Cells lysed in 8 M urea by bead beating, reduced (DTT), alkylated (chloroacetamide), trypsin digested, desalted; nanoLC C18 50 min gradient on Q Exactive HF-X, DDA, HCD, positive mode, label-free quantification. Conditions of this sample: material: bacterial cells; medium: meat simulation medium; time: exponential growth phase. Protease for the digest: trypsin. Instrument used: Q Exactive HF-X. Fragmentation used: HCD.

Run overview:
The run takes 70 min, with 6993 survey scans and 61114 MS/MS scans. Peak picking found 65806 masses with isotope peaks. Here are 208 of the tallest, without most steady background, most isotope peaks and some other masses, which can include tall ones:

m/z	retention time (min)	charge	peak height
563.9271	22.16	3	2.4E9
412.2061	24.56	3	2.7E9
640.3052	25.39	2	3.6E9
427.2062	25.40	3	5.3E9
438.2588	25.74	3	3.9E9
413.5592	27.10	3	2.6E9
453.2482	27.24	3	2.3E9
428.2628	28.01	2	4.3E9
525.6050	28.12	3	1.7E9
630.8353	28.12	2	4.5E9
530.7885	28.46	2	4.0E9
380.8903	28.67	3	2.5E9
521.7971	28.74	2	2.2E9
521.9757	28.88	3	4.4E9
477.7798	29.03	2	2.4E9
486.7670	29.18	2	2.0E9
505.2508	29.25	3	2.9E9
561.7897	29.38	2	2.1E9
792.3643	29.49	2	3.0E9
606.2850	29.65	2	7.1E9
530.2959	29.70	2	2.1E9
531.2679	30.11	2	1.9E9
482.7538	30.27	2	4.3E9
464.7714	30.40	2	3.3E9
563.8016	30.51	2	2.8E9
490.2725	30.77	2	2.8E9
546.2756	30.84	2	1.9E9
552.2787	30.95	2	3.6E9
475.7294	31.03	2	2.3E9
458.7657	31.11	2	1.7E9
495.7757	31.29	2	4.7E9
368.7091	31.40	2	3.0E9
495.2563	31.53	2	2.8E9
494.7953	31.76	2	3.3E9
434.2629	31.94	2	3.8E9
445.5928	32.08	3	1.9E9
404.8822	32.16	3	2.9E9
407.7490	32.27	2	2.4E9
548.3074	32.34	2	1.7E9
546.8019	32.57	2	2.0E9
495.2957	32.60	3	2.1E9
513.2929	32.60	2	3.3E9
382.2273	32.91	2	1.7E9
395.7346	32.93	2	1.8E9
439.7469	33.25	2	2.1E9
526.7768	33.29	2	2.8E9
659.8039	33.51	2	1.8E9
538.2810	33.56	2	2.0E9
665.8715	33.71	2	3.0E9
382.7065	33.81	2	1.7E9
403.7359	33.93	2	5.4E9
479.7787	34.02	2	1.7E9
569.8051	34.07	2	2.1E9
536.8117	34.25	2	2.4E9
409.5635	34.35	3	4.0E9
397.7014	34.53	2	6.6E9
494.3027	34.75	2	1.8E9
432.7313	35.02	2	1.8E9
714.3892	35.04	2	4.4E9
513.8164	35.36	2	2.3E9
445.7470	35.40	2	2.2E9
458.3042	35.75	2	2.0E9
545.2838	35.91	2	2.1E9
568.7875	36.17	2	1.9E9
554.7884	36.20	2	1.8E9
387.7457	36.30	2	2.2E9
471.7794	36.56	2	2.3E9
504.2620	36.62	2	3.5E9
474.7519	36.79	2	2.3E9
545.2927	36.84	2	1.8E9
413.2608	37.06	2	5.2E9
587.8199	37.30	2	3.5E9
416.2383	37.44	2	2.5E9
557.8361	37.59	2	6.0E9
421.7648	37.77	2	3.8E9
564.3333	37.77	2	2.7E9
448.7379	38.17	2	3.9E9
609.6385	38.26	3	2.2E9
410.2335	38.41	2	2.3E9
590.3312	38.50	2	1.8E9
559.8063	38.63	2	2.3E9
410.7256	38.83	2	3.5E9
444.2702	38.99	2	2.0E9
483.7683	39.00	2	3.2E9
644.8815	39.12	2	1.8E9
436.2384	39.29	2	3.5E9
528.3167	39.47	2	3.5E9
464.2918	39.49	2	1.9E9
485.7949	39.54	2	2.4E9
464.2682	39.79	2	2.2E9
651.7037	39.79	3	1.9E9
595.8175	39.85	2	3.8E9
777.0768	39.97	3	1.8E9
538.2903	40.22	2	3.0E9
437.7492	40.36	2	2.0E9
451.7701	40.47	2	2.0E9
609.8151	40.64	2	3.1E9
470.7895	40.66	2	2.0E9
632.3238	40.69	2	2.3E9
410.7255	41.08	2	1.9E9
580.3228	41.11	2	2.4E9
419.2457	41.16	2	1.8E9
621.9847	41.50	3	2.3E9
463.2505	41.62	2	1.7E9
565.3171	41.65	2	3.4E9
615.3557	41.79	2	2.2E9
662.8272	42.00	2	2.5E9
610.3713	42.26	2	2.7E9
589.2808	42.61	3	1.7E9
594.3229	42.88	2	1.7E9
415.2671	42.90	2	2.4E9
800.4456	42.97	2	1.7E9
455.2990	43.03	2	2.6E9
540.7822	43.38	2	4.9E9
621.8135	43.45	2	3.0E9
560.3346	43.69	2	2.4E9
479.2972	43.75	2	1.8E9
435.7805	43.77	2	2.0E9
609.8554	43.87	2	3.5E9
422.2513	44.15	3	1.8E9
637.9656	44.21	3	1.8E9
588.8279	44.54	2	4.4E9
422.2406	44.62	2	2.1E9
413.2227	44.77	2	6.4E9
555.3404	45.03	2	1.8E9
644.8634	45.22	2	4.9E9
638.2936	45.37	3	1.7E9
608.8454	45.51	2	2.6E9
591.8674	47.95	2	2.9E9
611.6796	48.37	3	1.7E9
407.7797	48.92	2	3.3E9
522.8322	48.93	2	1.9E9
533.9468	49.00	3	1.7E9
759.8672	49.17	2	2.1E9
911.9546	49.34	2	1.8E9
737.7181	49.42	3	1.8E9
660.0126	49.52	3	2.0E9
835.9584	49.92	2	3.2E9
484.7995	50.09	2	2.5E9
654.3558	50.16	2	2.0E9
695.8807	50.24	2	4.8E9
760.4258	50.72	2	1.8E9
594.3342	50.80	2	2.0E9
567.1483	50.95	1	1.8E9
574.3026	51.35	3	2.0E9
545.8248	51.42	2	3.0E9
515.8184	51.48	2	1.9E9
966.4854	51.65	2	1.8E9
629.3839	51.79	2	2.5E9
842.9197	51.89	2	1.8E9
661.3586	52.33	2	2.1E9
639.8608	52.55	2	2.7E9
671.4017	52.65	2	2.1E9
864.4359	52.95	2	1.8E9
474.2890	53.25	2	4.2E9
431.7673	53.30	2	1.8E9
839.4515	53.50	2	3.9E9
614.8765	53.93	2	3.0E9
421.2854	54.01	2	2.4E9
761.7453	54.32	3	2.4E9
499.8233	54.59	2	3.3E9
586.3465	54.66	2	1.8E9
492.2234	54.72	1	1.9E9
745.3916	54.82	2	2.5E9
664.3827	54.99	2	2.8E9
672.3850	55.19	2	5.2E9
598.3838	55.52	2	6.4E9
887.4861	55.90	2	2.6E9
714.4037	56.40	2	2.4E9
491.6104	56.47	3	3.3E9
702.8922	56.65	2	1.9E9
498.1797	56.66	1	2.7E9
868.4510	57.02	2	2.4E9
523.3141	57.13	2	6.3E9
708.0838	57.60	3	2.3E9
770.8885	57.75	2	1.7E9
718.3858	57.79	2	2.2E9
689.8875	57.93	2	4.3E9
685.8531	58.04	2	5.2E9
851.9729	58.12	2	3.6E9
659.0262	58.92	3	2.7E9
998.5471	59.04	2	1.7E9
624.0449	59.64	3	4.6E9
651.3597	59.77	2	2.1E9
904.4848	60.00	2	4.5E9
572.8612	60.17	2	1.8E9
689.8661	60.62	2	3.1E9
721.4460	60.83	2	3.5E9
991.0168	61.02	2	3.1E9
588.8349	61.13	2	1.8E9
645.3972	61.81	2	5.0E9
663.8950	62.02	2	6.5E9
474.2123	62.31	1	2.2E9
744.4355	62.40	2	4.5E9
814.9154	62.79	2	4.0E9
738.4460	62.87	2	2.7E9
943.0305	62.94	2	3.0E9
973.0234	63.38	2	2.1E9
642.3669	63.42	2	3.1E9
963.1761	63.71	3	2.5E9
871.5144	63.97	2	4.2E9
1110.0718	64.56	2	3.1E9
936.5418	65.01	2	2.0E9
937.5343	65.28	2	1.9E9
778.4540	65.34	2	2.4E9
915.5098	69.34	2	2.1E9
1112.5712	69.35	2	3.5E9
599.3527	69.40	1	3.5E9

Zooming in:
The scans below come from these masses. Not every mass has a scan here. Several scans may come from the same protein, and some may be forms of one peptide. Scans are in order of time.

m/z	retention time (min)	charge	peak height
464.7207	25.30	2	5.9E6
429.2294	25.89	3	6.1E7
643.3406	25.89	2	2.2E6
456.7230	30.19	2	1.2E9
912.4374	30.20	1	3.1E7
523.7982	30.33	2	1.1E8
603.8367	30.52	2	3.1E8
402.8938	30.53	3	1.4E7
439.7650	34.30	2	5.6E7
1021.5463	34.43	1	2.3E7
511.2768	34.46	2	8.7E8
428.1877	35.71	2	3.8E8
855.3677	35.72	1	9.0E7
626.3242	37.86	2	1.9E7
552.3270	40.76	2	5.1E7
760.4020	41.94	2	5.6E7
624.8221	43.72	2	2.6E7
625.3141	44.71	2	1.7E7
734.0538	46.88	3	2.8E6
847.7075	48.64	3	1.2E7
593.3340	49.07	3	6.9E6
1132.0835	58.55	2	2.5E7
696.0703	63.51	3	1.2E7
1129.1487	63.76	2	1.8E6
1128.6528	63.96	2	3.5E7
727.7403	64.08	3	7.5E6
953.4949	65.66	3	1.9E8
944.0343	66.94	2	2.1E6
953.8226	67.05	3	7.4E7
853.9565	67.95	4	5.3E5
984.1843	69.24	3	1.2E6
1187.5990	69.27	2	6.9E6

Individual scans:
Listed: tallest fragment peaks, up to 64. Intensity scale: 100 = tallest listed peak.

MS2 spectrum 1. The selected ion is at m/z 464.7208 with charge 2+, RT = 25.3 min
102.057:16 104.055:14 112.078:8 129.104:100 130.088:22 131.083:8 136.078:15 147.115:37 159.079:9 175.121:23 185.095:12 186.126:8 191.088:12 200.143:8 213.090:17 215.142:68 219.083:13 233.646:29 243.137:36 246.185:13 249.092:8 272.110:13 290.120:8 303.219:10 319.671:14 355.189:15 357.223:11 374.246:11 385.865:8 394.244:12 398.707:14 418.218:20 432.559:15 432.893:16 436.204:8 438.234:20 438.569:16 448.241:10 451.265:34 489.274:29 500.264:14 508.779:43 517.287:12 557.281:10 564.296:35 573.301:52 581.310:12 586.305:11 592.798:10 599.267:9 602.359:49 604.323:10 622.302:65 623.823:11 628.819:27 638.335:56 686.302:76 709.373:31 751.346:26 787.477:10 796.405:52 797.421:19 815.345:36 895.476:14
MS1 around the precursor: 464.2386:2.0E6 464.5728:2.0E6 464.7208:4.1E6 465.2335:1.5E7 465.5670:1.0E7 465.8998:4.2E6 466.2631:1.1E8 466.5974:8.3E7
Proposed peptide: IESYM[Oxidation]NR
Match probability: 0.99
From: Uncharacterized protein (CKN69_07430, A0A2R7ZQK5)
Marked peaks: 175.121: y1, 436.204: y3, 599.267: y4, 686.302: y5, 815.345: y6, 243.137: b2, 622.302: y5-CH4SO, 751.346: y6-CH4SO, 215.142: a2, 102.057: immonium E, 104.055: immonium M, 136.078: immonium Y

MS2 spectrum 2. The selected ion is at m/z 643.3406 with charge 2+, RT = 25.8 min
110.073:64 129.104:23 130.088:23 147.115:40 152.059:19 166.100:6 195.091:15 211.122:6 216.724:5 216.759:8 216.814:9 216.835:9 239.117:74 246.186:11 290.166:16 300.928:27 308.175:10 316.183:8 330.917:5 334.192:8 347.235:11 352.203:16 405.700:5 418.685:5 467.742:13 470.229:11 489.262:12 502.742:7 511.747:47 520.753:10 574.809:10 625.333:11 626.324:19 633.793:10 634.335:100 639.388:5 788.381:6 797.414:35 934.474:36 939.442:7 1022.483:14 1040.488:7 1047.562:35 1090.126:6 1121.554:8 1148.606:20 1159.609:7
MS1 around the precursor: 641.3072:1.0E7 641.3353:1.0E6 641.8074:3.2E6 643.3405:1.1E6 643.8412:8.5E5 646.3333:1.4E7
Proposed peptide: HTLHGYTETVK
Match probability: 0.99
From: Uncharacterized protein (CKN69_07430, A0A2R7ZQK5)
Marked peaks: 147.115: y1, 246.186: y2, 347.235: y3, 797.414: y7, 934.474: y8, 467.742: y8^2, 1047.562: y9, 1148.606: y10, 574.809: y10^2, 239.117: b2, 352.203: b3, 489.262: b4, 405.700: b7^2, 939.442: b8, 470.229: b8^2, 1040.488: b9, 520.753: b9^2, 129.104: y1-H2O, 130.088: y1-NH3, 334.192: b3-H2O, 1022.483: b9-H2O, 511.747: b9-H2O^2, 1121.554: b10-H2O, 211.122: a2, 634.335: precursor-H2O^2, 195.091: internal-HG, 308.175: internal-LHG, 110.073: immonium H

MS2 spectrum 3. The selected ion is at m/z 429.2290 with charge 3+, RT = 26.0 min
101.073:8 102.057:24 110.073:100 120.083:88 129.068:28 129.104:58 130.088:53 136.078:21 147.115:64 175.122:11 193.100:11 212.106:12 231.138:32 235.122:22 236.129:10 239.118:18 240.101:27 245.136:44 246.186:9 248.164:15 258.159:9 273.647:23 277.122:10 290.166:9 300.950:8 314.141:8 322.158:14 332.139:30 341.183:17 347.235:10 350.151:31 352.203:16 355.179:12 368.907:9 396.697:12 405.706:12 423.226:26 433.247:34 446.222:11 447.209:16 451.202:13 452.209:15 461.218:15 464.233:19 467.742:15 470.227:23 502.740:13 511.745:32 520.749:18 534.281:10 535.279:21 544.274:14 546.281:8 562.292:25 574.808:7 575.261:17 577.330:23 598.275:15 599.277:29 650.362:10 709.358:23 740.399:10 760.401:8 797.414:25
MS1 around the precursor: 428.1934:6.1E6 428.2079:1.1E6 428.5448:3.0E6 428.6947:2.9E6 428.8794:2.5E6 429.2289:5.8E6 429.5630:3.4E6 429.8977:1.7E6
Same neutral mass as scan 2, at another charge and at about the same time. Shared peaks include that scan's b8^2, b9^2, y1, y2, y3, y7, y8^2 and y10^2.
Proposed peptide: HTLHGYTETVK
Match probability: 0.99
From: Uncharacterized protein (CKN69_07430, A0A2R7ZQK5)
Marked peaks: 147.115: y1, 246.186: y2, 347.235: y3, 577.330: y5, 740.399: y6, 797.414: y7, 467.742: y8^2, 574.808: y10^2, 239.118: b2, 352.203: b3, 245.136: b4^2, 546.281: b5, 273.647: b5^2, 709.358: b6, 355.179: b6^2, 405.706: b7^2, 470.227: b8^2, 520.749: b9^2, 129.104: y1-H2O, 130.088: y1-NH3, 236.129: b4-H2O^2, 396.697: b7-H2O^2, 461.218: b8-H2O^2, 511.745: b9-H2O^2, 423.226: precursor-H2O^3, 102.057: immonium E, 110.073: immonium H, 136.078: immonium Y

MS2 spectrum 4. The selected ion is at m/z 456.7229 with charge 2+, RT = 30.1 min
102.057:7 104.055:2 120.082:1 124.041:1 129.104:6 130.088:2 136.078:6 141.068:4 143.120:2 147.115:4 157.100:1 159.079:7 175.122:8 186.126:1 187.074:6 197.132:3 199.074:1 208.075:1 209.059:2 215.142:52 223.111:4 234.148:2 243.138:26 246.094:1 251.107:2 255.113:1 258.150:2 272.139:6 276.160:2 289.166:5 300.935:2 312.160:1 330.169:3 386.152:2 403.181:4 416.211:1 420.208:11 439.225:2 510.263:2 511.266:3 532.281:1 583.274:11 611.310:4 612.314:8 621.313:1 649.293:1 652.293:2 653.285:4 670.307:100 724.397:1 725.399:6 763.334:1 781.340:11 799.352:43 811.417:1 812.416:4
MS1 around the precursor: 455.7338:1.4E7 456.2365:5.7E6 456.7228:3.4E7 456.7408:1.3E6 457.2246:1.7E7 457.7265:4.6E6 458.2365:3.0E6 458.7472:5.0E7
Compared with scan 1, this peptide measures about 16.00 Da lighter. The peaks in common include scan 1's b2 and y1. Moved by the same mass: scan 1's y3 to 420.208, y4 to 583.274, y5 to 670.307, y6 to 799.352.
Proposed peptide: IESYMNR
Match probability: 0.99
From: Uncharacterized protein (CKN69_07430, A0A2R7ZQK5)
Marked peaks: 175.122: y1, 289.166: y2, 420.208: y3, 583.274: y4, 670.307: y5, 799.352: y6, 243.138: b2, 330.169: b3, 272.139: y2-NH3, 403.181: y3-NH3, 652.293: y5-H2O, 653.285: y5-NH3, 781.340: y6-H2O, 312.160: b3-H2O, 215.142: a2, 223.111: internal-SY-CO, 246.094: internal-MN, 251.107: internal-SY, 102.057: immonium E, 104.055: immonium M, 136.078: immonium Y

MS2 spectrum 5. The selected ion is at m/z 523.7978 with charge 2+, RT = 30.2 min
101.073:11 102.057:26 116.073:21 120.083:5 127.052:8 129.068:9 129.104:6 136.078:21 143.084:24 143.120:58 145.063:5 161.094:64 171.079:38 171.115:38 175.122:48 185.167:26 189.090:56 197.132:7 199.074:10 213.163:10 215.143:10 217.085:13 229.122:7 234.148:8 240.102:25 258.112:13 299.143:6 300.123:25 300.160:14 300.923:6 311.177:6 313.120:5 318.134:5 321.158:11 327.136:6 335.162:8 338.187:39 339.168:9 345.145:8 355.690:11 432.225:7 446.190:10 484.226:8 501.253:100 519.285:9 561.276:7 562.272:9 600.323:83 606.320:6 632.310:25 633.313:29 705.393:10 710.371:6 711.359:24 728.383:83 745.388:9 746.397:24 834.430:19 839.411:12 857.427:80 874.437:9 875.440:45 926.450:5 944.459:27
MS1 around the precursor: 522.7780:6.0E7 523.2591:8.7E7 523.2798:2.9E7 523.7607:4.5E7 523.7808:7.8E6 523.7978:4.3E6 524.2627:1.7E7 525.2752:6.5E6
Proposed peptide: IVEVSPTSSK
Match probability: 0.90
From: Cell shape-determining protein MreC (mreC, A0A5F0MS29)
Marked peaks: 234.148: y2, 519.285: y5, 606.320: y6, 705.393: y7, 834.430: y8, 213.163: b2, 129.104: y1-H2O, 185.167: a2, 102.057: immonium E
Probably mixed in: TSEQVYYR, 2+, precursor 523.26. Ions: 175.122: y1, 189.090: b2, 318.134: b3, 338.187: y2, 501.253: y3, 600.323: y4, 728.383: y5, 857.427: y6, 944.459: y7

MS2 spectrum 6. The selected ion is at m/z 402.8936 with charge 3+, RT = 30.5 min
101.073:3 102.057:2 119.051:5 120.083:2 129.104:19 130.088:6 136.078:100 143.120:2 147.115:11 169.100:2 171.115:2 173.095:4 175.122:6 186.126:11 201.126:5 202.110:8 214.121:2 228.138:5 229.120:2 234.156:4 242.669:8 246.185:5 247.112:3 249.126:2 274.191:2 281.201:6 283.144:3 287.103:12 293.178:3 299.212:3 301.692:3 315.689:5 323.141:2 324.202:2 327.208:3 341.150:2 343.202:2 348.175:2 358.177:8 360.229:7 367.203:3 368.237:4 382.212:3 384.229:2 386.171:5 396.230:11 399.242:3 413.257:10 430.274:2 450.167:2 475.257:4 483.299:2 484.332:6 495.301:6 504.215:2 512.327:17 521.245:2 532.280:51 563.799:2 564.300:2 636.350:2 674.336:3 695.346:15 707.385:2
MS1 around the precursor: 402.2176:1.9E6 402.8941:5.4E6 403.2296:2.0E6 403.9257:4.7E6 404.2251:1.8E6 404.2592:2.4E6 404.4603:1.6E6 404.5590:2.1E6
Proposed peptide: GKINVYGDNVK
Match probability: 0.99
From: Uncharacterized protein (CKN69_07430, A0A2R7ZQK5)
Marked peaks: 147.115: y1, 246.185: y2, 360.229: y3, 475.257: y4, 532.280: y5, 695.346: y6, 348.175: y6^2, 186.126: b2, 299.212: b3, 413.257: b4, 512.327: b5, 129.104: y1-H2O, 130.088: y1-NH3, 343.202: y3-NH3, 169.100: b2-NH3, 281.201: b3-H2O, 396.230: b4-NH3, 495.301: b5-NH3, 484.332: a5, 214.121: internal-NV, 228.138: internal-IN, 287.103: internal-GDN, 327.208: internal-INV, 386.171: internal-GDNV, 450.167: internal-YGDN, 136.078: immonium Y

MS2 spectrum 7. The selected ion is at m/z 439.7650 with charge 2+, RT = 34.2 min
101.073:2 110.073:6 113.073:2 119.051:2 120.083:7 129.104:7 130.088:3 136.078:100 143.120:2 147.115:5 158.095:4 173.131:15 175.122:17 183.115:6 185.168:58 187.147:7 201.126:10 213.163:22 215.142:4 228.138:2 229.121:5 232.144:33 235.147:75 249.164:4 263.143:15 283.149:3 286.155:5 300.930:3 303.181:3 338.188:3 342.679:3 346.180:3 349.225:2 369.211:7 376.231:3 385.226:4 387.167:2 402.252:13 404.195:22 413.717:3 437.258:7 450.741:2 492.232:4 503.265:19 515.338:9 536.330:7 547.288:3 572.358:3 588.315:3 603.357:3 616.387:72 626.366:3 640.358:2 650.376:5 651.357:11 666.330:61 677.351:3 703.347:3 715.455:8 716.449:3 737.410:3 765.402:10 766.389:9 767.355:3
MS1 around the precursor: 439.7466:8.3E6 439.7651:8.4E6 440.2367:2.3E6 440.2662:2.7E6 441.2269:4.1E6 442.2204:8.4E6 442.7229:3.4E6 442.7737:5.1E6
Proposed peptide: YVTIVQR
Match probability: 0.99
From: Cell shape-determining protein MreC (mreC, A0A5F0MS29)
Marked peaks: 175.122: y1, 303.181: y2, 402.252: y3, 515.338: y4, 616.387: y5, 715.455: y6, 263.143: b2, 158.095: y1-NH3, 286.155: y2-NH3, 385.226: y3-NH3, 349.225: y6-H2O^2, 346.180: b3-H2O, 235.147: a2, 173.131: internal-VT-CO, 183.115: internal-VT-H2O, 185.168: internal-IV-CO, 187.147: internal-TI-CO, 201.126: internal-VT, 213.163: internal-IV, 215.142: internal-TI, 228.138: internal-VQ, 101.073: immonium Q, 136.078: immonium Y

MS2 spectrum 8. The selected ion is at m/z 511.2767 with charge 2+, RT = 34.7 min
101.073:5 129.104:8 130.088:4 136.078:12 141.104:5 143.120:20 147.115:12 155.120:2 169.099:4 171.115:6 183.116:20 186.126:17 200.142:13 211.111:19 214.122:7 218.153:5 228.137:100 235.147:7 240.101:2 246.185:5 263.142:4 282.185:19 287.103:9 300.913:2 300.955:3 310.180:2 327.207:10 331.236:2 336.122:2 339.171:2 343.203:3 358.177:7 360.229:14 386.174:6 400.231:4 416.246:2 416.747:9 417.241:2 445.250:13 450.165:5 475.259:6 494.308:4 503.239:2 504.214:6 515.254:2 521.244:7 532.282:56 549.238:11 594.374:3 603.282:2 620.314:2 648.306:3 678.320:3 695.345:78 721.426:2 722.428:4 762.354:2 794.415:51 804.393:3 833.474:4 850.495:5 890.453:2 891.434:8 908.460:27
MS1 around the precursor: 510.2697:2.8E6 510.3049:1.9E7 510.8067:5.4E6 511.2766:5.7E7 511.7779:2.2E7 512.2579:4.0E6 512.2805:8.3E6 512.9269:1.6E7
Against scan 6, the neutral mass is about 185.12 Da lighter. Recurring here: that scan's y1, y2, y3, y4, y5 and y6. Moved by the same mass: that scan's b4 to 228.137 (b2 here), b5 to 327.207 (b3 here).
Proposed peptide: INVYGDNVK
Match probability: 0.99
From: Uncharacterized protein (CKN69_07430, A0A2R7ZQK5)
Marked peaks: 147.115: y1, 246.185: y2, 360.229: y3, 475.259: y4, 532.282: y5, 695.345: y6, 794.415: y7, 908.460: y8, 228.137: b2, 327.207: b3, 129.104: y1-H2O, 130.088: y1-NH3, 343.203: y3-NH3, 515.254: y5-NH3, 678.320: y6-NH3, 339.171: y6-H2O^2, 890.453: y8-H2O, 891.434: y8-NH3, 211.111: b2-NH3, 310.180: b3-NH3, 200.142: a2, 186.126: internal-NV-CO, 214.122: internal-NV, 235.147: internal-VY-CO, 263.142: internal-VY, 287.103: internal-GDN, 336.122: internal-YGD, 386.174: internal-GDNV, 450.165: internal-YGDN, 136.078: immonium Y

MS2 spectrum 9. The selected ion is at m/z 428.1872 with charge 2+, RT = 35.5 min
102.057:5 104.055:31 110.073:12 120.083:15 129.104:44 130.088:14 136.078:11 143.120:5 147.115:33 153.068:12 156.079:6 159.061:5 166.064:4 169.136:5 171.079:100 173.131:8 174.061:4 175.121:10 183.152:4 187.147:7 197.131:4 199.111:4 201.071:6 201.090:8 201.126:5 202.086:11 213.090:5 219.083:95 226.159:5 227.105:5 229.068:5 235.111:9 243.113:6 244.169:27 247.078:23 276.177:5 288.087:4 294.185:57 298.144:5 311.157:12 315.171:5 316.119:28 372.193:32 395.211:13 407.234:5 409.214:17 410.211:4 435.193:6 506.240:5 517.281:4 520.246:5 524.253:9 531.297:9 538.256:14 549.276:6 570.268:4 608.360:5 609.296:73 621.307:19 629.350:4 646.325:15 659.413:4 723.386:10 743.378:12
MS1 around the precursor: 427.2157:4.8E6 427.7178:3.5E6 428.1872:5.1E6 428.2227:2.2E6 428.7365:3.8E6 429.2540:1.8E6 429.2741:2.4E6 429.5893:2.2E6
Proposed peptide: DMAEDFK
Match probability: 0.99
From: Uncharacterized protein (CKN69_07430, A0A2R7ZQK5)
Marked peaks: 147.115: y1, 294.185: y2, 409.214: y3, 538.256: y4, 609.296: y5, 247.078: b2, 129.104: y1-H2O, 130.088: y1-NH3, 276.177: y2-H2O, 520.246: y4-H2O, 229.068: b2-H2O, 219.083: a2, 201.090: internal-AE, 316.119: internal-AED, 102.057: immonium E, 104.055: immonium M, 120.083: immonium F

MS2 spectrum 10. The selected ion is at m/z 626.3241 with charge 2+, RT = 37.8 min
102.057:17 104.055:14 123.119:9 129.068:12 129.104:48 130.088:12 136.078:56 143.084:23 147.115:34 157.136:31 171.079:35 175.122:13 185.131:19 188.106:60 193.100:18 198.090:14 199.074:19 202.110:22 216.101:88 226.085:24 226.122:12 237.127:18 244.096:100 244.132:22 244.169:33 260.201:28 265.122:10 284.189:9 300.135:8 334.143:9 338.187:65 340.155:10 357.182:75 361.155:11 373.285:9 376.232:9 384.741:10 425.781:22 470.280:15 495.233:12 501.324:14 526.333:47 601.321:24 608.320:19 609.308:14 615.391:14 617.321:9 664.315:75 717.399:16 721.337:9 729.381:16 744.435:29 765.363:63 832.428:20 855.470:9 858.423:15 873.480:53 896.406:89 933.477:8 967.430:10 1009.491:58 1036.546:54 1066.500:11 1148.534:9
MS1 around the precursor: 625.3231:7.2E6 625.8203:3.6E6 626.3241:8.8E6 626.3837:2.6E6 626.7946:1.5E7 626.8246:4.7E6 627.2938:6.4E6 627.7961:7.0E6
Proposed peptide: NTYEENQLLK
Match probability: 0.99
From: Cell shape-determining protein MreC (mreC, A0A5F0MS29)
Marked peaks: 147.115: y1, 260.201: y2, 373.285: y3, 615.391: y5, 744.435: y6, 873.480: y7, 1036.546: y8, 216.101: b2, 129.104: y1-H2O, 130.088: y1-NH3, 855.470: y7-H2O, 198.090: b2-H2O, 199.074: b2-NH3, 361.155: b3-H2O, 188.106: a2, 617.321: precursor-H2O^2, 102.057: immonium E, 136.078: immonium Y
Probably mixed in: RLEAMQESTDSEVQVR, 3+, precursor 626.65. Ions: 175.122: y1, 470.280: b4, 501.324: y4, 601.321: b5, 717.399: y6, 729.381: b6, 832.428: y7, 858.423: b7, 933.477: y8

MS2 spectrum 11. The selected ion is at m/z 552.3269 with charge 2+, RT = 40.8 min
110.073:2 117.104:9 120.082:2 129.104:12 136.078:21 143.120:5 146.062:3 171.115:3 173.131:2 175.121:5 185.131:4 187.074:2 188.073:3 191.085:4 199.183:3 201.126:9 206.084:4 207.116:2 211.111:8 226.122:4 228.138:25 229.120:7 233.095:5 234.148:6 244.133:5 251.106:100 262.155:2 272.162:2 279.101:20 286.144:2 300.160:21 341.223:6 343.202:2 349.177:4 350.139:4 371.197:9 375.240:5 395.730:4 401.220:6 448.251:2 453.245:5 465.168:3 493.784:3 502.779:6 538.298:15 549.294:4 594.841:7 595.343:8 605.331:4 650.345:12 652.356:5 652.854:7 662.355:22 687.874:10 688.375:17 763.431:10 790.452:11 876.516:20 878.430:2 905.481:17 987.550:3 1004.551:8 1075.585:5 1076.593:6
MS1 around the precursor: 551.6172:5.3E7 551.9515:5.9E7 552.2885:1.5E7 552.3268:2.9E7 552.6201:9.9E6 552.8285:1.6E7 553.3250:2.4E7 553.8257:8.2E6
Proposed peptide: VQLITTVDSK
Match probability: 0.99
From: Cell shape-determining protein MreC (mreC, A0A5F0MS29)
Marked peaks: 234.148: y2, 349.177: y3, 448.251: y4, 549.294: y5, 650.345: y6, 763.431: y7, 876.516: y8, 228.138: b2, 341.223: b3, 129.104: y1-H2O, 987.550: y9-NH3, 493.784: y9-H2O^2, 211.111: b2-NH3
Probably mixed in: DYADIAVDKGTEISR, 3+, precursor 551.62. Ions: 175.121: y1, 262.155: y2, 279.101: b2, 350.139: b3, 375.240: y3, 465.168: b4, 605.331: y5, 662.355: y6, 790.452: y7, 905.481: y8, 1004.551: y9, 1075.585: y10

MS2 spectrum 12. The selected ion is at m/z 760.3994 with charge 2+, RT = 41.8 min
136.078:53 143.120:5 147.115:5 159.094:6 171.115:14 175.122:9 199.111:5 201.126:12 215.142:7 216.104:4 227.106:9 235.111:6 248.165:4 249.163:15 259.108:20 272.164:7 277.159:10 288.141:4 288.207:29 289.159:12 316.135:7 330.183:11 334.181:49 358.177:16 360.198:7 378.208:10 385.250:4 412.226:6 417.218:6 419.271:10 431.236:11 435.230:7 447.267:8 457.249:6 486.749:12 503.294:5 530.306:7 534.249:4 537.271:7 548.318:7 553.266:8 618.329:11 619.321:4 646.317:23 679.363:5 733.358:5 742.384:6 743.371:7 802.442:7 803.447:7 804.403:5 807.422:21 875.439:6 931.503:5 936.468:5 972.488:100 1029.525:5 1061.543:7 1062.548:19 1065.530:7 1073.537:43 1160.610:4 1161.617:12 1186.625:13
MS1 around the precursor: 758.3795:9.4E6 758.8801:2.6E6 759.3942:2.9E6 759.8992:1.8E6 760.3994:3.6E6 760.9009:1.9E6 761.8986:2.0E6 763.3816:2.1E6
Proposed peptide: VAYITPAADTNDIR
Match probability: 0.99
From: Cell shape-determining protein MreC (mreC, A0A5F0MS29)
Marked peaks: 175.122: y1, 288.207: y2, 618.329: y5, 733.358: y6, 804.403: y7, 875.439: y8, 972.488: y9, 486.749: y9^2, 1073.537: y10, 537.271: y10^2, 1186.625: y11, 171.115: b2, 334.181: b3, 447.267: b4, 548.318: b5, 530.306: b5-H2O, 143.120: a2, 419.271: a4, 199.111: internal-TP, 215.142: internal-IT, 235.111: internal-AY, 249.163: internal-YI-CO, 277.159: internal-YI, 360.198: internal-YIT-H2O, 378.208: internal-YIT, 136.078: immonium Y

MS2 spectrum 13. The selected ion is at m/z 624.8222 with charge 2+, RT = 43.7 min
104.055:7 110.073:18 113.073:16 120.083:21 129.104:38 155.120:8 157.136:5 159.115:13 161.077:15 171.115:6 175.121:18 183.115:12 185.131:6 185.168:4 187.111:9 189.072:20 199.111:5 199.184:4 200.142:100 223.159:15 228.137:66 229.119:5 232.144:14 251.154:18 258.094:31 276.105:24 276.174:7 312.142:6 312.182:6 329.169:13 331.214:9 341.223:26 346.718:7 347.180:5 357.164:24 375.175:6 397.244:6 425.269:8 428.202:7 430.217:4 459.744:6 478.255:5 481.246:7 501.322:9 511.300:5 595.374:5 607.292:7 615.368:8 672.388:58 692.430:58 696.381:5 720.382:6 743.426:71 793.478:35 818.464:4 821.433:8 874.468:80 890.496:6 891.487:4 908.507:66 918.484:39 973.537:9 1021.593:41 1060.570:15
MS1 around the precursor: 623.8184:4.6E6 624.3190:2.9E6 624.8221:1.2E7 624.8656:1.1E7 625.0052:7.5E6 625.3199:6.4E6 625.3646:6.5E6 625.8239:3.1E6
Proposed peptide: GMSVMAGNGLVGR
Match probability: 0.99
From: Cell shape-determining protein MreC (mreC, A0A5F0MS29)
Marked peaks: 175.121: y1, 232.144: y2, 331.214: y3, 501.322: y5, 615.368: y6, 672.388: y7, 743.426: y8, 874.468: y9, 973.537: y10, 1060.570: y11, 189.072: b2, 276.105: b3, 375.175: b4, 258.094: b3-H2O, 357.164: b4-H2O, 161.077: a2, 347.180: a4, 104.055: immonium M
Probably mixed in: NLIDTPGIIHR, 2+, precursor 624.87. Ions: 228.137: b2, 312.182: y2, 341.223: b3, 425.269: y3, 595.374: y5, 692.430: y6, 793.478: y7, 908.507: y8, 1021.593: y9

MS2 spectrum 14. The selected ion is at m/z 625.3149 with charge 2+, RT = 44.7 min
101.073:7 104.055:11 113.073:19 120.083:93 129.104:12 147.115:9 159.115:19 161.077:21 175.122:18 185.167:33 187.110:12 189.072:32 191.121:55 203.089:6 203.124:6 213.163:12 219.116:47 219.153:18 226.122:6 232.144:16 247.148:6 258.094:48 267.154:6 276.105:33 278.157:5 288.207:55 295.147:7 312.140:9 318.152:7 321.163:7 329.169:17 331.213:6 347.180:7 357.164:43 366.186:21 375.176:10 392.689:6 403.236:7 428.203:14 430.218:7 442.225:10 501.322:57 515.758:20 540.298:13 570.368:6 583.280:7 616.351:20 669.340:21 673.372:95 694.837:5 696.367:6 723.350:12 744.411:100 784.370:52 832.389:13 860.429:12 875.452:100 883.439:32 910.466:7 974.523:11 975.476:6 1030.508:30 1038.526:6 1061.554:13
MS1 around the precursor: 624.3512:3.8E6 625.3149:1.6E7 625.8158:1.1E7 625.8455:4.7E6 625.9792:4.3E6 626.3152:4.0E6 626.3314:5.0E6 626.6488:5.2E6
Against scan 13, the neutral mass is about 0.99 Da heavier. The peaks in common include scan 13's b2, b3, b4, y1, y2, y3 and y5. Shifted by that mass: that scan's y6 to 616.351, y7 to 673.372, y8 to 744.411, y9 to 875.452, y10 to 974.523.
Proposed peptide: GMSVMAGN[Deamidated]GLVGR
Match probability: 0.99
From: Cell shape-determining protein MreC (mreC, A0A5F0MS29)
Marked peaks: 175.122: y1, 232.144: y2, 331.213: y3, 501.322: y5, 616.351: y6, 673.372: y7, 744.411: y8, 875.452: y9, 974.523: y10, 1061.554: y11, 189.072: b2, 276.105: b3, 375.176: b4, 258.094: b3-H2O, 357.164: b4-H2O, 161.077: a2, 347.180: a4, 159.115: internal-SV-CO, 185.167: internal-LV-CO, 187.110: internal-SV, 203.089: internal-MA, 213.163: internal-LV, 318.152: internal-MSV, 104.055: immonium M

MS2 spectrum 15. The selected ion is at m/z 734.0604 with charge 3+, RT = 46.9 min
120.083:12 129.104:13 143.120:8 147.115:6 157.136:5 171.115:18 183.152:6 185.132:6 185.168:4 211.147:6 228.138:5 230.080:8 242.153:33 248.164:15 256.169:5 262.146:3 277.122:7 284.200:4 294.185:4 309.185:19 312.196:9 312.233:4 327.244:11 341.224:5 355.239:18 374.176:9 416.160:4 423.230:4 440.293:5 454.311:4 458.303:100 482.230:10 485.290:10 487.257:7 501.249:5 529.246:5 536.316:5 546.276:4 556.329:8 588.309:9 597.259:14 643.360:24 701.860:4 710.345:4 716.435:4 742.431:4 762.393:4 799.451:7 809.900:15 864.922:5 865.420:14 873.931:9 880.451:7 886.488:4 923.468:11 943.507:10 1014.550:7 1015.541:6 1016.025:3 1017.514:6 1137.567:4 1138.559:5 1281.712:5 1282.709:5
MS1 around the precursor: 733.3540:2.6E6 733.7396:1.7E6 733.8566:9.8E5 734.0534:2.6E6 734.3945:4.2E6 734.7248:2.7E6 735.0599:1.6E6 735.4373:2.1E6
Proposed peptide: VAALVQSESGQIHGIIN[Deamidated]GYDK
Match probability: 0.99
From: Cell shape-determining protein MreC (mreC, A0A5F0MS29)
Marked peaks: 147.115: y1, 262.146: y2, 482.230: y4, 597.259: y5, 710.345: y6, 880.451: y8, 1017.514: y9, 701.860: y13^2, 809.900: y15^2, 873.931: y16^2, 923.468: y17^2, 171.115: b2, 242.153: b3, 355.239: b4, 454.311: b5, 129.104: y1-H2O, 864.922: y16-H2O^2, 865.420: y16-NH3^2, 143.120: a2, 327.244: a4, 256.169: internal-AAL, 284.200: internal-ALV, 341.224: internal-LVQ

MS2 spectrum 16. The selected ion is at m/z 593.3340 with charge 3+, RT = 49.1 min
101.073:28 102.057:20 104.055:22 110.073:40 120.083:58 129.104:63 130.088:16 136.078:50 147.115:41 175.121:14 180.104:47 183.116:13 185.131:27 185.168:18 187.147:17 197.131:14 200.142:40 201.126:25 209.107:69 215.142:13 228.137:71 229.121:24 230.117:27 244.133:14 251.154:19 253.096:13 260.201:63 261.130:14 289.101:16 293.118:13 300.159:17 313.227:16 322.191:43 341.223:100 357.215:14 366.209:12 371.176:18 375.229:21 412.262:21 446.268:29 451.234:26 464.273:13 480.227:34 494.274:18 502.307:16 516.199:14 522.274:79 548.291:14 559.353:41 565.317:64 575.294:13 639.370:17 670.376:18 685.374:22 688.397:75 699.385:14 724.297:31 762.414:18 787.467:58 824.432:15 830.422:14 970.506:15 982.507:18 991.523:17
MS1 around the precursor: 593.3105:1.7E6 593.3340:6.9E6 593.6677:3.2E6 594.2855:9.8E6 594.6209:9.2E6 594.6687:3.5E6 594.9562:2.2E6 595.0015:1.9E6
Proposed peptide: IDKLYETQVELADLK
Match probability: 0.99
From: Cell shape-determining protein MreC (mreC, A0A5F0MS29)
Marked peaks: 147.115: y1, 260.201: y2, 375.229: y3, 446.268: y4, 559.353: y5, 688.397: y6, 787.467: y7, 229.121: b2, 357.215: b3, 762.414: b6, 991.523: b8, 129.104: y1-H2O, 130.088: y1-NH3, 824.432: y14-NH3^2, 201.126: a2, 300.159: internal-LAD, 101.073: immonium Q, 102.057: immonium E, 136.078: immonium Y

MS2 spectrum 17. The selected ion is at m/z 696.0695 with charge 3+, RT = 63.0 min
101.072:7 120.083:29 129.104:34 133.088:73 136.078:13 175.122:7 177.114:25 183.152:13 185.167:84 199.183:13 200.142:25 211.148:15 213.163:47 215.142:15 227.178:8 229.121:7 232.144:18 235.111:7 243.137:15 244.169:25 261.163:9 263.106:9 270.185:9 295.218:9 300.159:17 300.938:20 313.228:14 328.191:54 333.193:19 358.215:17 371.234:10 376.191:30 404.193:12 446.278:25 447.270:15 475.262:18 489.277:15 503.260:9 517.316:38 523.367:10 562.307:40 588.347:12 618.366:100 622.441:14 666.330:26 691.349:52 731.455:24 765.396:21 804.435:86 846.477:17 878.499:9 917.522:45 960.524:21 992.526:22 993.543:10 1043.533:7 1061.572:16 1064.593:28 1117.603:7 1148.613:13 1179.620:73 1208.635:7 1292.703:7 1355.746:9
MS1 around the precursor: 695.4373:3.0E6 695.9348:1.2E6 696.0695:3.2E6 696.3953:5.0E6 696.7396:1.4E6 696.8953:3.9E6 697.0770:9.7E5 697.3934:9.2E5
Proposed peptide: AKLPIVQQFTNDITAITGR
Match probability: 0.99
From: Cell shape-determining protein MreC (mreC, A0A5F0MS29)
Marked peaks: 175.122: y1, 232.144: y2, 333.193: y3, 446.278: y4, 517.316: y5, 618.366: y6, 731.455: y7, 846.477: y8, 960.524: y9, 1061.572: y10, 1208.635: y11, 200.142: b2, 313.228: b3, 523.367: b5, 622.441: b6, 1355.746: b12, 295.218: b3-H2O, 101.072: immonium Q, 120.083: immonium F
Probably mixed in: VLDFLLEGFNPK, 2+, precursor 696.40. Ions: 213.163: b2, 244.169: y2, 328.191: b3, 358.215: y3, 475.262: b4, 562.307: y5, 588.347: b5, 691.349: y6, 804.435: y7, 917.522: y8, 1064.593: y9, 1148.613: b10, 1179.620: y10, 1292.703: y11

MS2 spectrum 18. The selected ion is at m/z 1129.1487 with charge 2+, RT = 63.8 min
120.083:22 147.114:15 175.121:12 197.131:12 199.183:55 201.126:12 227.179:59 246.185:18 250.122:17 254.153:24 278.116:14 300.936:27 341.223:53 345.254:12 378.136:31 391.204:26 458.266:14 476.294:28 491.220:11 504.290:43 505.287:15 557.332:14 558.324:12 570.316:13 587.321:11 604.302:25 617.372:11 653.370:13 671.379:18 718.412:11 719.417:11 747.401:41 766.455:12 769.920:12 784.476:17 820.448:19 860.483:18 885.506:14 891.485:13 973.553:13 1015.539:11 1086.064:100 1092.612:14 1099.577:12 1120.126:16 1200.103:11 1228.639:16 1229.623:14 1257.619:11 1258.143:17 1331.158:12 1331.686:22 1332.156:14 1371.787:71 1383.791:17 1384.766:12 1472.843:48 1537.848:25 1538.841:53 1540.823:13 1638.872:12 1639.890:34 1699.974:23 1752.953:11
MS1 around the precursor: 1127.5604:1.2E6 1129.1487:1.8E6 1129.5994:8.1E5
Proposed peptide: VVTSGLGGITPSTLLIGTVDEVK via the M+1 peak
Match probability: 0.90
From: Cell shape-determining protein MreC (mreC, A0A5F0MS29)
Marked peaks: 147.114: y1, 246.185: y2, 747.401: y7, 860.483: y8, 973.553: y9, 1371.787: y13, 1472.843: y14, 1699.974: y17, 557.332: b6, 671.379: b8, 784.476: b9, 885.506: b10, 653.370: b8-H2O, 766.455: b9-H2O, 1120.126: precursor-NH3^2, 341.223: internal-LGGI

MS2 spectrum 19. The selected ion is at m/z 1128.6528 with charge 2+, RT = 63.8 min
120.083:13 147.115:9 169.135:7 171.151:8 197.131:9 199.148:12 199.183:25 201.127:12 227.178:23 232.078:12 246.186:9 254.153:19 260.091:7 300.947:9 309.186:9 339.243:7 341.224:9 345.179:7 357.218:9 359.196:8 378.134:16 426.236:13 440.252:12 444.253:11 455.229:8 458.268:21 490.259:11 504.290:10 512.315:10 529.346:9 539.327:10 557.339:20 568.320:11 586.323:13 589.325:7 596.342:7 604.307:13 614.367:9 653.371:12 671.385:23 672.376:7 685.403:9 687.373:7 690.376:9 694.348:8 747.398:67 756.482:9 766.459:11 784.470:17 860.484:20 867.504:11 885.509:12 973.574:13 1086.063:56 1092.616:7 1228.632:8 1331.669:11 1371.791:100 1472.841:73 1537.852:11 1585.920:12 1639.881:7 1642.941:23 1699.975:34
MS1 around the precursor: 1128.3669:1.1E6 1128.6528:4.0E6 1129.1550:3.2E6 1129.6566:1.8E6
Proposed peptide: VVTSGLGGITPSTLLIGTVDEVK
Match probability: 0.99
From: Cell shape-determining protein MreC (mreC, A0A5F0MS29)
Marked peaks: 147.115: y1, 246.186: y2, 490.259: y4, 589.325: y5, 690.376: y6, 747.398: y7, 860.484: y8, 973.574: y9, 1371.791: y13, 1472.841: y14, 1585.920: y15, 1642.941: y16, 1699.975: y17, 199.148: b2, 444.253: b5, 557.339: b6, 614.367: b7, 671.385: b8, 784.470: b9, 885.509: b10, 357.218: y3-H2O, 672.376: y6-H2O, 426.236: b5-H2O, 539.327: b6-H2O, 596.342: b7-H2O, 653.371: b8-H2O, 766.459: b9-H2O, 867.504: b10-H2O, 171.151: a2, 529.346: a6, 199.183: internal-LL-CO, 201.127: internal-VT, 227.178: internal-LL, 341.224: internal-LGGI, 359.196: internal-TSGL, 512.315: internal-PSTLL

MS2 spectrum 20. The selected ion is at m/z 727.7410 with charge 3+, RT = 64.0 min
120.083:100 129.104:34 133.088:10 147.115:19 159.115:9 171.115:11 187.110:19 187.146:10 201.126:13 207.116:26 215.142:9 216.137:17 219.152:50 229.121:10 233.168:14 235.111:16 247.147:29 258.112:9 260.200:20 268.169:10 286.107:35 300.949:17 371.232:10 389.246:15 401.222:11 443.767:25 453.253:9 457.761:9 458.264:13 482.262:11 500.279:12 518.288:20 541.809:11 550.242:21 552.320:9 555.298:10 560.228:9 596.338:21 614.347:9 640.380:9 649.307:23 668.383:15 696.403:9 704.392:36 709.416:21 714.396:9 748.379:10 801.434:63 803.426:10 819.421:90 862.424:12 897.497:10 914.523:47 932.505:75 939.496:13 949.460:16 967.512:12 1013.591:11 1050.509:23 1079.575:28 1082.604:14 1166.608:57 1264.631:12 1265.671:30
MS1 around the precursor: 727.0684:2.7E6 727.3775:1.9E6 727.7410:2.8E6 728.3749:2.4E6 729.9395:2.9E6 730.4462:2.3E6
Proposed peptide: VFSKPANGIVSFIDSVEELK via the M+2 peak
Match probability: 0.99
From: Cell shape-determining protein MreC (mreC, A0A5F0MS29)
Marked peaks: 147.115: y1, 260.200: y2, 389.246: y3, 518.288: y4, 704.392: y6, 819.421: y7, 932.505: y8, 1079.575: y9, 1166.608: y10, 1265.671: y11, 247.147: b2, 801.434: b8, 401.222: b8^2, 914.523: b9, 457.761: b9^2, 1013.591: b10, 129.104: y1-H2O, 371.232: y3-H2O, 500.279: y4-H2O, 897.497: b9-NH3, 1082.604: b11-H2O, 541.809: b11-H2O^2, 219.152: a2, 159.115: internal-VS-CO, 171.115: internal-GI, 187.110: internal-VS, 201.126: internal-ID-CO, 207.116: internal-FS-CO, 216.137: internal-SK, 229.121: internal-ID, 235.111: internal-FS, 453.253: internal-PANGI, 552.320: internal-PANGIV, 120.083: immonium F, 458.264: b9^2 M+1

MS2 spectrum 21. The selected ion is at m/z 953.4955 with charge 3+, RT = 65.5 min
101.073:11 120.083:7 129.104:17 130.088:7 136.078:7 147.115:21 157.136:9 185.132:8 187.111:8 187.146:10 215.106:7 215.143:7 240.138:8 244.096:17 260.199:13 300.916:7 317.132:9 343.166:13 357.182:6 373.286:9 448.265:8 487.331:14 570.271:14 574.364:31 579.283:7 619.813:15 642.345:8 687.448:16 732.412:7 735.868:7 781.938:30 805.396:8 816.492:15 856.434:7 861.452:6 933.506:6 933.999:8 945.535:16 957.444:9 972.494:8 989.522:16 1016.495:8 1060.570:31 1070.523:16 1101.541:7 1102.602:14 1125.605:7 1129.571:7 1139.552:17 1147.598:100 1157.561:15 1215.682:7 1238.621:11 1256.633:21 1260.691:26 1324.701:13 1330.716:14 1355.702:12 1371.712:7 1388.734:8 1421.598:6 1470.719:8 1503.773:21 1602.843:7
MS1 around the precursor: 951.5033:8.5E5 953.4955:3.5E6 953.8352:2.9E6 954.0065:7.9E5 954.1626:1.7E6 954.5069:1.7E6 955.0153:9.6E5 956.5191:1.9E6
Proposed peptide: EKLNGNDDALSVVDQLSDEEISNLLK
Match probability: 0.99
From: Uncharacterized protein (CKN69_07430, A0A2R7ZQK5)
Marked peaks: 147.115: y1, 260.199: y2, 373.286: y3, 187.146: y3^2, 487.331: y4, 574.364: y5, 687.448: y6, 816.492: y7, 945.535: y8, 1060.570: y9, 1147.598: y10, 1260.691: y11, 1388.734: y12, 1503.773: y13, 1602.843: y14, 957.444: b9, 1070.523: b10, 1157.561: b11, 579.283: b11^2, 1256.633: b12, 1355.702: b13, 1470.719: b14, 735.868: b14^2, 856.434: b16^2, 129.104: y1-H2O, 130.088: y1-NH3, 1371.712: y12-NH3, 240.138: b2-H2O, 1139.552: b11-H2O, 570.271: b11-H2O^2, 1238.621: b12-H2O, 619.813: b12-H2O^2, 1129.571: a11, 157.136: internal-AL-CO, 185.132: internal-AL, 187.111: internal-SV, 215.106: internal-VD, 244.096: internal-DQ, 343.166: internal-VDQ, 357.182: internal-DQL, 101.073: immonium Q
Probably mixed in: GMQFLDLIQEGNIGLMK, 2+, precursor 954.00. Ions: 317.132: b3, 448.265: y4, 732.412: y7, 805.396: b7, 989.522: y9, 1102.602: y10, 1330.716: y12

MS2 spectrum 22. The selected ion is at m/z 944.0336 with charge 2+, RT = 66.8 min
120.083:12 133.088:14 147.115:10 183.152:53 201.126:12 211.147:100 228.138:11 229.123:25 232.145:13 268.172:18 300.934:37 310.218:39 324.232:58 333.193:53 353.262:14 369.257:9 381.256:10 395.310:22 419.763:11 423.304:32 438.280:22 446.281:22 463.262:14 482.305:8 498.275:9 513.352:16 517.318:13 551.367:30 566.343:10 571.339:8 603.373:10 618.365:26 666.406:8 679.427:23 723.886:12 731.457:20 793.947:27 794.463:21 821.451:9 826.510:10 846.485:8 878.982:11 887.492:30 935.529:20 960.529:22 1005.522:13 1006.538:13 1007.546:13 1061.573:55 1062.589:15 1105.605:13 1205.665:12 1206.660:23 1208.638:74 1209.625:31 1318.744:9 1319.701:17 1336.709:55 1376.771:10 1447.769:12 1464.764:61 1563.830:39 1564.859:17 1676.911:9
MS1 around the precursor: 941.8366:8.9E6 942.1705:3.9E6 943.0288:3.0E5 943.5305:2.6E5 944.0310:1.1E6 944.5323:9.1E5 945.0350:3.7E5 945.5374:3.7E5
Against scan 17, this peptide measures about 199.13 Da lighter. Recurring here: scan 17's y4, y5, y6, y7, y8, y9, y10 and y11. Moved by the same mass: that scan's b5 to 324.232 (b3 here), b6 to 423.304 (b4 here).
Proposed peptide: LPIVQQFTNDITAITGR
Match probability: 0.99
From: Cell shape-determining protein MreC (mreC, A0A5F0MS29)
Marked peaks: 232.145: y2, 333.193: y3, 446.281: y4, 517.318: y5, 618.365: y6, 731.457: y7, 846.485: y8, 960.529: y9, 1061.573: y10, 1208.638: y11, 1336.709: y12, 1464.764: y13, 1563.830: y14, 1676.911: y15, 887.492: y16^2, 211.147: b2, 324.232: b3, 423.304: b4, 551.367: b5, 679.427: b6, 826.510: b7, 1319.701: y12-NH3, 723.886: y13-H2O^2, 878.982: y16-NH3^2, 183.152: a2, 395.310: a4, 935.529: precursor-NH3^2, 201.126: internal-DI-CO, 228.138: internal-VQ, 229.123: internal-DI, 310.218: internal-PIV, 438.280: internal-PIVQ, 120.083: immonium F

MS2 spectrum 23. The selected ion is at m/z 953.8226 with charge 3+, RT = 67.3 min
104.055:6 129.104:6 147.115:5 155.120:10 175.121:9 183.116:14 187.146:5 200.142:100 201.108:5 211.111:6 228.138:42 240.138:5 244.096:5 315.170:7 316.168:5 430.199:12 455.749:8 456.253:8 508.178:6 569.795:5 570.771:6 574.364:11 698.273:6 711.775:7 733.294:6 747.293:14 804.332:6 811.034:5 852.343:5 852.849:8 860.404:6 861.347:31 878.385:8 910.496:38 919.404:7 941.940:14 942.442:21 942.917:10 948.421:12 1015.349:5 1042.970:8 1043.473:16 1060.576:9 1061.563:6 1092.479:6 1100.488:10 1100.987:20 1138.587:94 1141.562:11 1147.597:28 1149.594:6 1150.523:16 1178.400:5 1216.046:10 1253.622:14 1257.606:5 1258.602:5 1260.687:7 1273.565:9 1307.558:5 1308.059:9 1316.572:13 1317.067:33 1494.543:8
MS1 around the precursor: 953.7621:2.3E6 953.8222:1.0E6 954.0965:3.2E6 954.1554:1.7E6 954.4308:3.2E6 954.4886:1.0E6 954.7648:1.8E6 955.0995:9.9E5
Proposed peptide: EKLN[Deamidated]GNDDALSVVDQLSDEEISNLLK
Match probability: 0.45
Also possible: EKLNGN[Deamidated]DDALSVVDQLSDEEISNLLK (0.10); something unlisted (0.45)
From: Uncharacterized protein (CKN69_07430, A0A2R7ZQK5), if the peptide is right
Marked peaks (first sequence): 147.115: y1, 187.146: y3^2, 574.364: y5, 1060.576: y9, 1147.597: y10, 1260.687: y11, 1257.606: b12, 129.104: y1-H2O, 240.138: b2-H2O, 570.771: b11-H2O^2, 1258.602: b12 M+1

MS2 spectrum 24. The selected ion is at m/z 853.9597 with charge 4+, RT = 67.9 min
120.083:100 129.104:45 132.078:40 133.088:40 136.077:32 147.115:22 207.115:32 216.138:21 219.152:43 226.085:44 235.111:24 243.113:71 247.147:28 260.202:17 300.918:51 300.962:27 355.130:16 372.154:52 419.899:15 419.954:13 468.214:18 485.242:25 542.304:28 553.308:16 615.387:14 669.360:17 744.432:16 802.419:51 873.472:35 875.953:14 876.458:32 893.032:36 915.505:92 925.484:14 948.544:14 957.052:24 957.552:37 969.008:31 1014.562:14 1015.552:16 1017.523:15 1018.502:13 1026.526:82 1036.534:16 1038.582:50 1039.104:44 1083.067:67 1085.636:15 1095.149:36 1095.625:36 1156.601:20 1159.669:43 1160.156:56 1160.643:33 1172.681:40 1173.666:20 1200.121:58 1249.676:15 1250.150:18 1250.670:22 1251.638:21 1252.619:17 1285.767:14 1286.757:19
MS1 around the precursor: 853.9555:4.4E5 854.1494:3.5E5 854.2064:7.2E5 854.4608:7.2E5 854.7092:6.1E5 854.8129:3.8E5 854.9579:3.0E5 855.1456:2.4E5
Compared with scan 10, the neutral mass is about 2161.18 Da heavier. The peaks in common include scan 10's y1, y2, y5, y6, y7 and y8.
Proposed peptide: VFSKPAN[Deamidated]GIVSFIDSVEELKNTYEENQLLK
Match probability: 0.90
From: Cell shape-determining protein MreC (mreC, A0A5F0MS29)
Marked peaks: 147.115: y1, 260.202: y2, 615.387: y5, 744.432: y6, 873.472: y7, 1036.534: y8, 1251.638: y10, 875.953: y14^2, 925.484: y15^2, 969.008: y16^2, 1026.526: y17^2, 1083.067: y18^2, 1156.601: y19^2, 1200.121: y20^2, 247.147: b2, 802.419: b8, 915.505: b9, 1014.562: b10, 1017.523: b19^2, 129.104: y1-H2O, 542.304: b5-NH3, 219.152: a2, 207.115: internal-FS-CO, 216.138: internal-SK, 235.111: internal-FS, 243.113: internal-NQ, 372.154: internal-ENQ, 485.242: internal-ENQL, 553.308: internal-PAN[Deamidated]GIV, 120.083: immonium F, 136.077: immonium Y

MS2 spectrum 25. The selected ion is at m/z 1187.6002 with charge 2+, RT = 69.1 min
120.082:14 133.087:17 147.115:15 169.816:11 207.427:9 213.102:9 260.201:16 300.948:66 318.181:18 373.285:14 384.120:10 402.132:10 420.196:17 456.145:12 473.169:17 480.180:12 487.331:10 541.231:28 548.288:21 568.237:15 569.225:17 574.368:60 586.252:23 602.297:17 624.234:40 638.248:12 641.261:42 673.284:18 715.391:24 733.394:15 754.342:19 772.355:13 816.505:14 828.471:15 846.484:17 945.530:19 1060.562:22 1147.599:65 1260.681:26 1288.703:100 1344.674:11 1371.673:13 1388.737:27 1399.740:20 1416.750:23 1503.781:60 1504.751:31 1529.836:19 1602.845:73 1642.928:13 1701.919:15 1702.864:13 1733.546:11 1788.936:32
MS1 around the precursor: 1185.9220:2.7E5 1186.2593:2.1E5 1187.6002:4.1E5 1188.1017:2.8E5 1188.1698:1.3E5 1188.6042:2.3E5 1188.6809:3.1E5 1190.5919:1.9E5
Compared with scan 21, the neutral mass is about 484.28 Da lighter. Shared peaks include that scan's y7, y8, y9, y10, y11, y12, y13 and y14. Moved by the same mass: that scan's b9 to 473.169 (b5 here), b10 to 586.252 (b6 here), b11 to 673.284 (b7 here), b12 to 772.355 (b8 here).
Proposed peptide: GNDDALSVVDQLSDEEISNLLK
Match probability: 0.99
From: Uncharacterized protein (CKN69_07430, A0A2R7ZQK5)
Marked peaks: 147.115: y1, 260.201: y2, 373.285: y3, 487.331: y4, 574.368: y5, 816.505: y7, 945.530: y8, 1060.562: y9, 1147.599: y10, 1260.681: y11, 1388.737: y12, 1503.781: y13, 1602.845: y14, 1701.919: y15, 1788.936: y16, 402.132: b4, 473.169: b5, 586.252: b6, 673.284: b7, 772.355: b8, 384.120: b4-H2O, 456.145: b5-NH3, 568.237: b6-H2O, 569.225: b6-NH3, 754.342: b8-H2O

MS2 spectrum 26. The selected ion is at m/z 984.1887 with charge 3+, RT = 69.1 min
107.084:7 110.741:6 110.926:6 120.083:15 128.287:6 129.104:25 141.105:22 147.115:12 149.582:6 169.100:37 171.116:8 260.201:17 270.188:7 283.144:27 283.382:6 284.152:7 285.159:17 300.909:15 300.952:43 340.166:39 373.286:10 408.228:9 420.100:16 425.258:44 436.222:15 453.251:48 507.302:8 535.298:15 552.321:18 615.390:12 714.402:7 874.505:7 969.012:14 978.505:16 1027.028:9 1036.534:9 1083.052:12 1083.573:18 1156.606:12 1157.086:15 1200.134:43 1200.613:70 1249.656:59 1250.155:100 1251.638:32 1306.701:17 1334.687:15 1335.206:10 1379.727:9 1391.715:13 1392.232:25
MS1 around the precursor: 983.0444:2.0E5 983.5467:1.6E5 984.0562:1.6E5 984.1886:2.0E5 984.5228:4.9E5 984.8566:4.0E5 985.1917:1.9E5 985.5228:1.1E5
Against scan 10, this peptide measures about 1698.91 Da heavier. Recurring here: that scan's y1, y2, y3, y5 and y8.
Proposed peptide: PANGIVSFIDSVEELKNTYEENQLLK
Match probability: 0.99
From: Cell shape-determining protein MreC (mreC, A0A5F0MS29)
Marked peaks: 147.115: y1, 260.201: y2, 373.286: y3, 615.390: y5, 1036.534: y8, 1251.638: y10, 1379.727: y11, 969.012: y16^2, 1083.052: y18^2, 1156.606: y19^2, 1200.134: y20^2, 1249.656: y21^2, 1334.687: y23^2, 1391.715: y24^2, 169.100: b2, 283.144: b3, 340.166: b4, 453.251: b5, 552.321: b6, 129.104: y1-H2O, 436.222: b5-NH3, 535.298: b6-NH3, 1083.573: b11-H2O, 141.105: a2, 425.258: a5, 978.505: precursor-NH3^3, 171.116: internal-GI, 285.159: internal-NGI, 120.083: immonium F, 1250.155: y21^2 M+1

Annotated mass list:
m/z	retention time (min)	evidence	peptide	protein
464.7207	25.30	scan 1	IESYM[Oxidation]NR	Uncharacterized protein (A0A2R7ZQK5)
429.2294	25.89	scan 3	HTLHGYTETVK	Uncharacterized protein (A0A2R7ZQK5)
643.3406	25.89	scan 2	HTLHGYTETVK	Uncharacterized protein (A0A2R7ZQK5)
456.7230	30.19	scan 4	IESYMNR	Uncharacterized protein (A0A2R7ZQK5)
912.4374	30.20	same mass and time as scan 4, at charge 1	IESYMNR	Uncharacterized protein (A0A2R7ZQK5)
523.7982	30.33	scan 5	IVEVSPTSSK	mreC
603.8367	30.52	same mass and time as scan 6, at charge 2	GKINVYGDNVK	Uncharacterized protein (A0A2R7ZQK5)
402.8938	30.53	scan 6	GKINVYGDNVK	Uncharacterized protein (A0A2R7ZQK5)
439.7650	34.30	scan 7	YVTIVQR	mreC
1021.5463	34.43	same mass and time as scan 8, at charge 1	INVYGDNVK	Uncharacterized protein (A0A2R7ZQK5)
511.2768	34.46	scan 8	INVYGDNVK	Uncharacterized protein (A0A2R7ZQK5)
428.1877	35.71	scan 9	DMAEDFK	Uncharacterized protein (A0A2R7ZQK5)
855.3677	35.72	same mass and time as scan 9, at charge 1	DMAEDFK	Uncharacterized protein (A0A2R7ZQK5)
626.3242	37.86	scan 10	NTYEENQLLK	mreC
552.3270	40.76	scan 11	VQLITTVDSK	mreC
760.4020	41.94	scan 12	VAYITPAADTNDIR	mreC
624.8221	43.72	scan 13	GMSVMAGNGLVGR	mreC
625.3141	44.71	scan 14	GMSVMAGN[Deamidated]GLVGR	mreC
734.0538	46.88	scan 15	VAALVQSESGQIHGIIN[Deamidated]GYDK	mreC
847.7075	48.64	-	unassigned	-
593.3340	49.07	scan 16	IDKLYETQVELADLK	mreC
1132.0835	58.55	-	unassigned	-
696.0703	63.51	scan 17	AKLPIVQQFTNDITAITGR	mreC
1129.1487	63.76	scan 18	VVTSGLGGITPSTLLIGTVDEVK via the M+1 peak	mreC
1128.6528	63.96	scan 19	VVTSGLGGITPSTLLIGTVDEVK	mreC
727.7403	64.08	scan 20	VFSKPANGIVSFIDSVEELK via the M+2 peak	mreC
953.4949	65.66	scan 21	EKLNGNDDALSVVDQLSDEEISNLLK	Uncharacterized protein (A0A2R7ZQK5)
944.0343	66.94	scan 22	LPIVQQFTNDITAITGR	mreC
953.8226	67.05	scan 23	EKLN[Deamidated]GNDDALSVVDQLSDEEISNLLK (only a guess)	Uncharacterized protein (A0A2R7ZQK5), if the peptide is right
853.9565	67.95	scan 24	VFSKPAN[Deamidated]GIVSFIDSVEELKNTYEENQLLK	mreC
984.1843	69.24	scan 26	PANGIVSFIDSVEELKNTYEENQLLK	mreC
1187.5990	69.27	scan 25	GNDDALSVVDQLSDEEISNLLK	Uncharacterized protein (A0A2R7ZQK5)

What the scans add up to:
- Scans 1, 2, 3, 4, 6, 8, 9, 21 and 25: 7 peptides of Uncharacterized protein (CKN69_07430, A0A2R7ZQK5). These scans cover residues 33-39, 48-73 and 83-111 of its 116 residues. Scan 23 may belong here too.
- Scans 5, 7, 10, 11, 12, 13, 14, 15, 16, 17, 18, 19, 20, 22, 24 and 26: 14 peptides of Cell shape-determining protein MreC (mreC, A0A5F0MS29). These scans cover residues 32-80, 83-97, 148-180, 184-204, 226-248 and 257-277 of its 283 residues.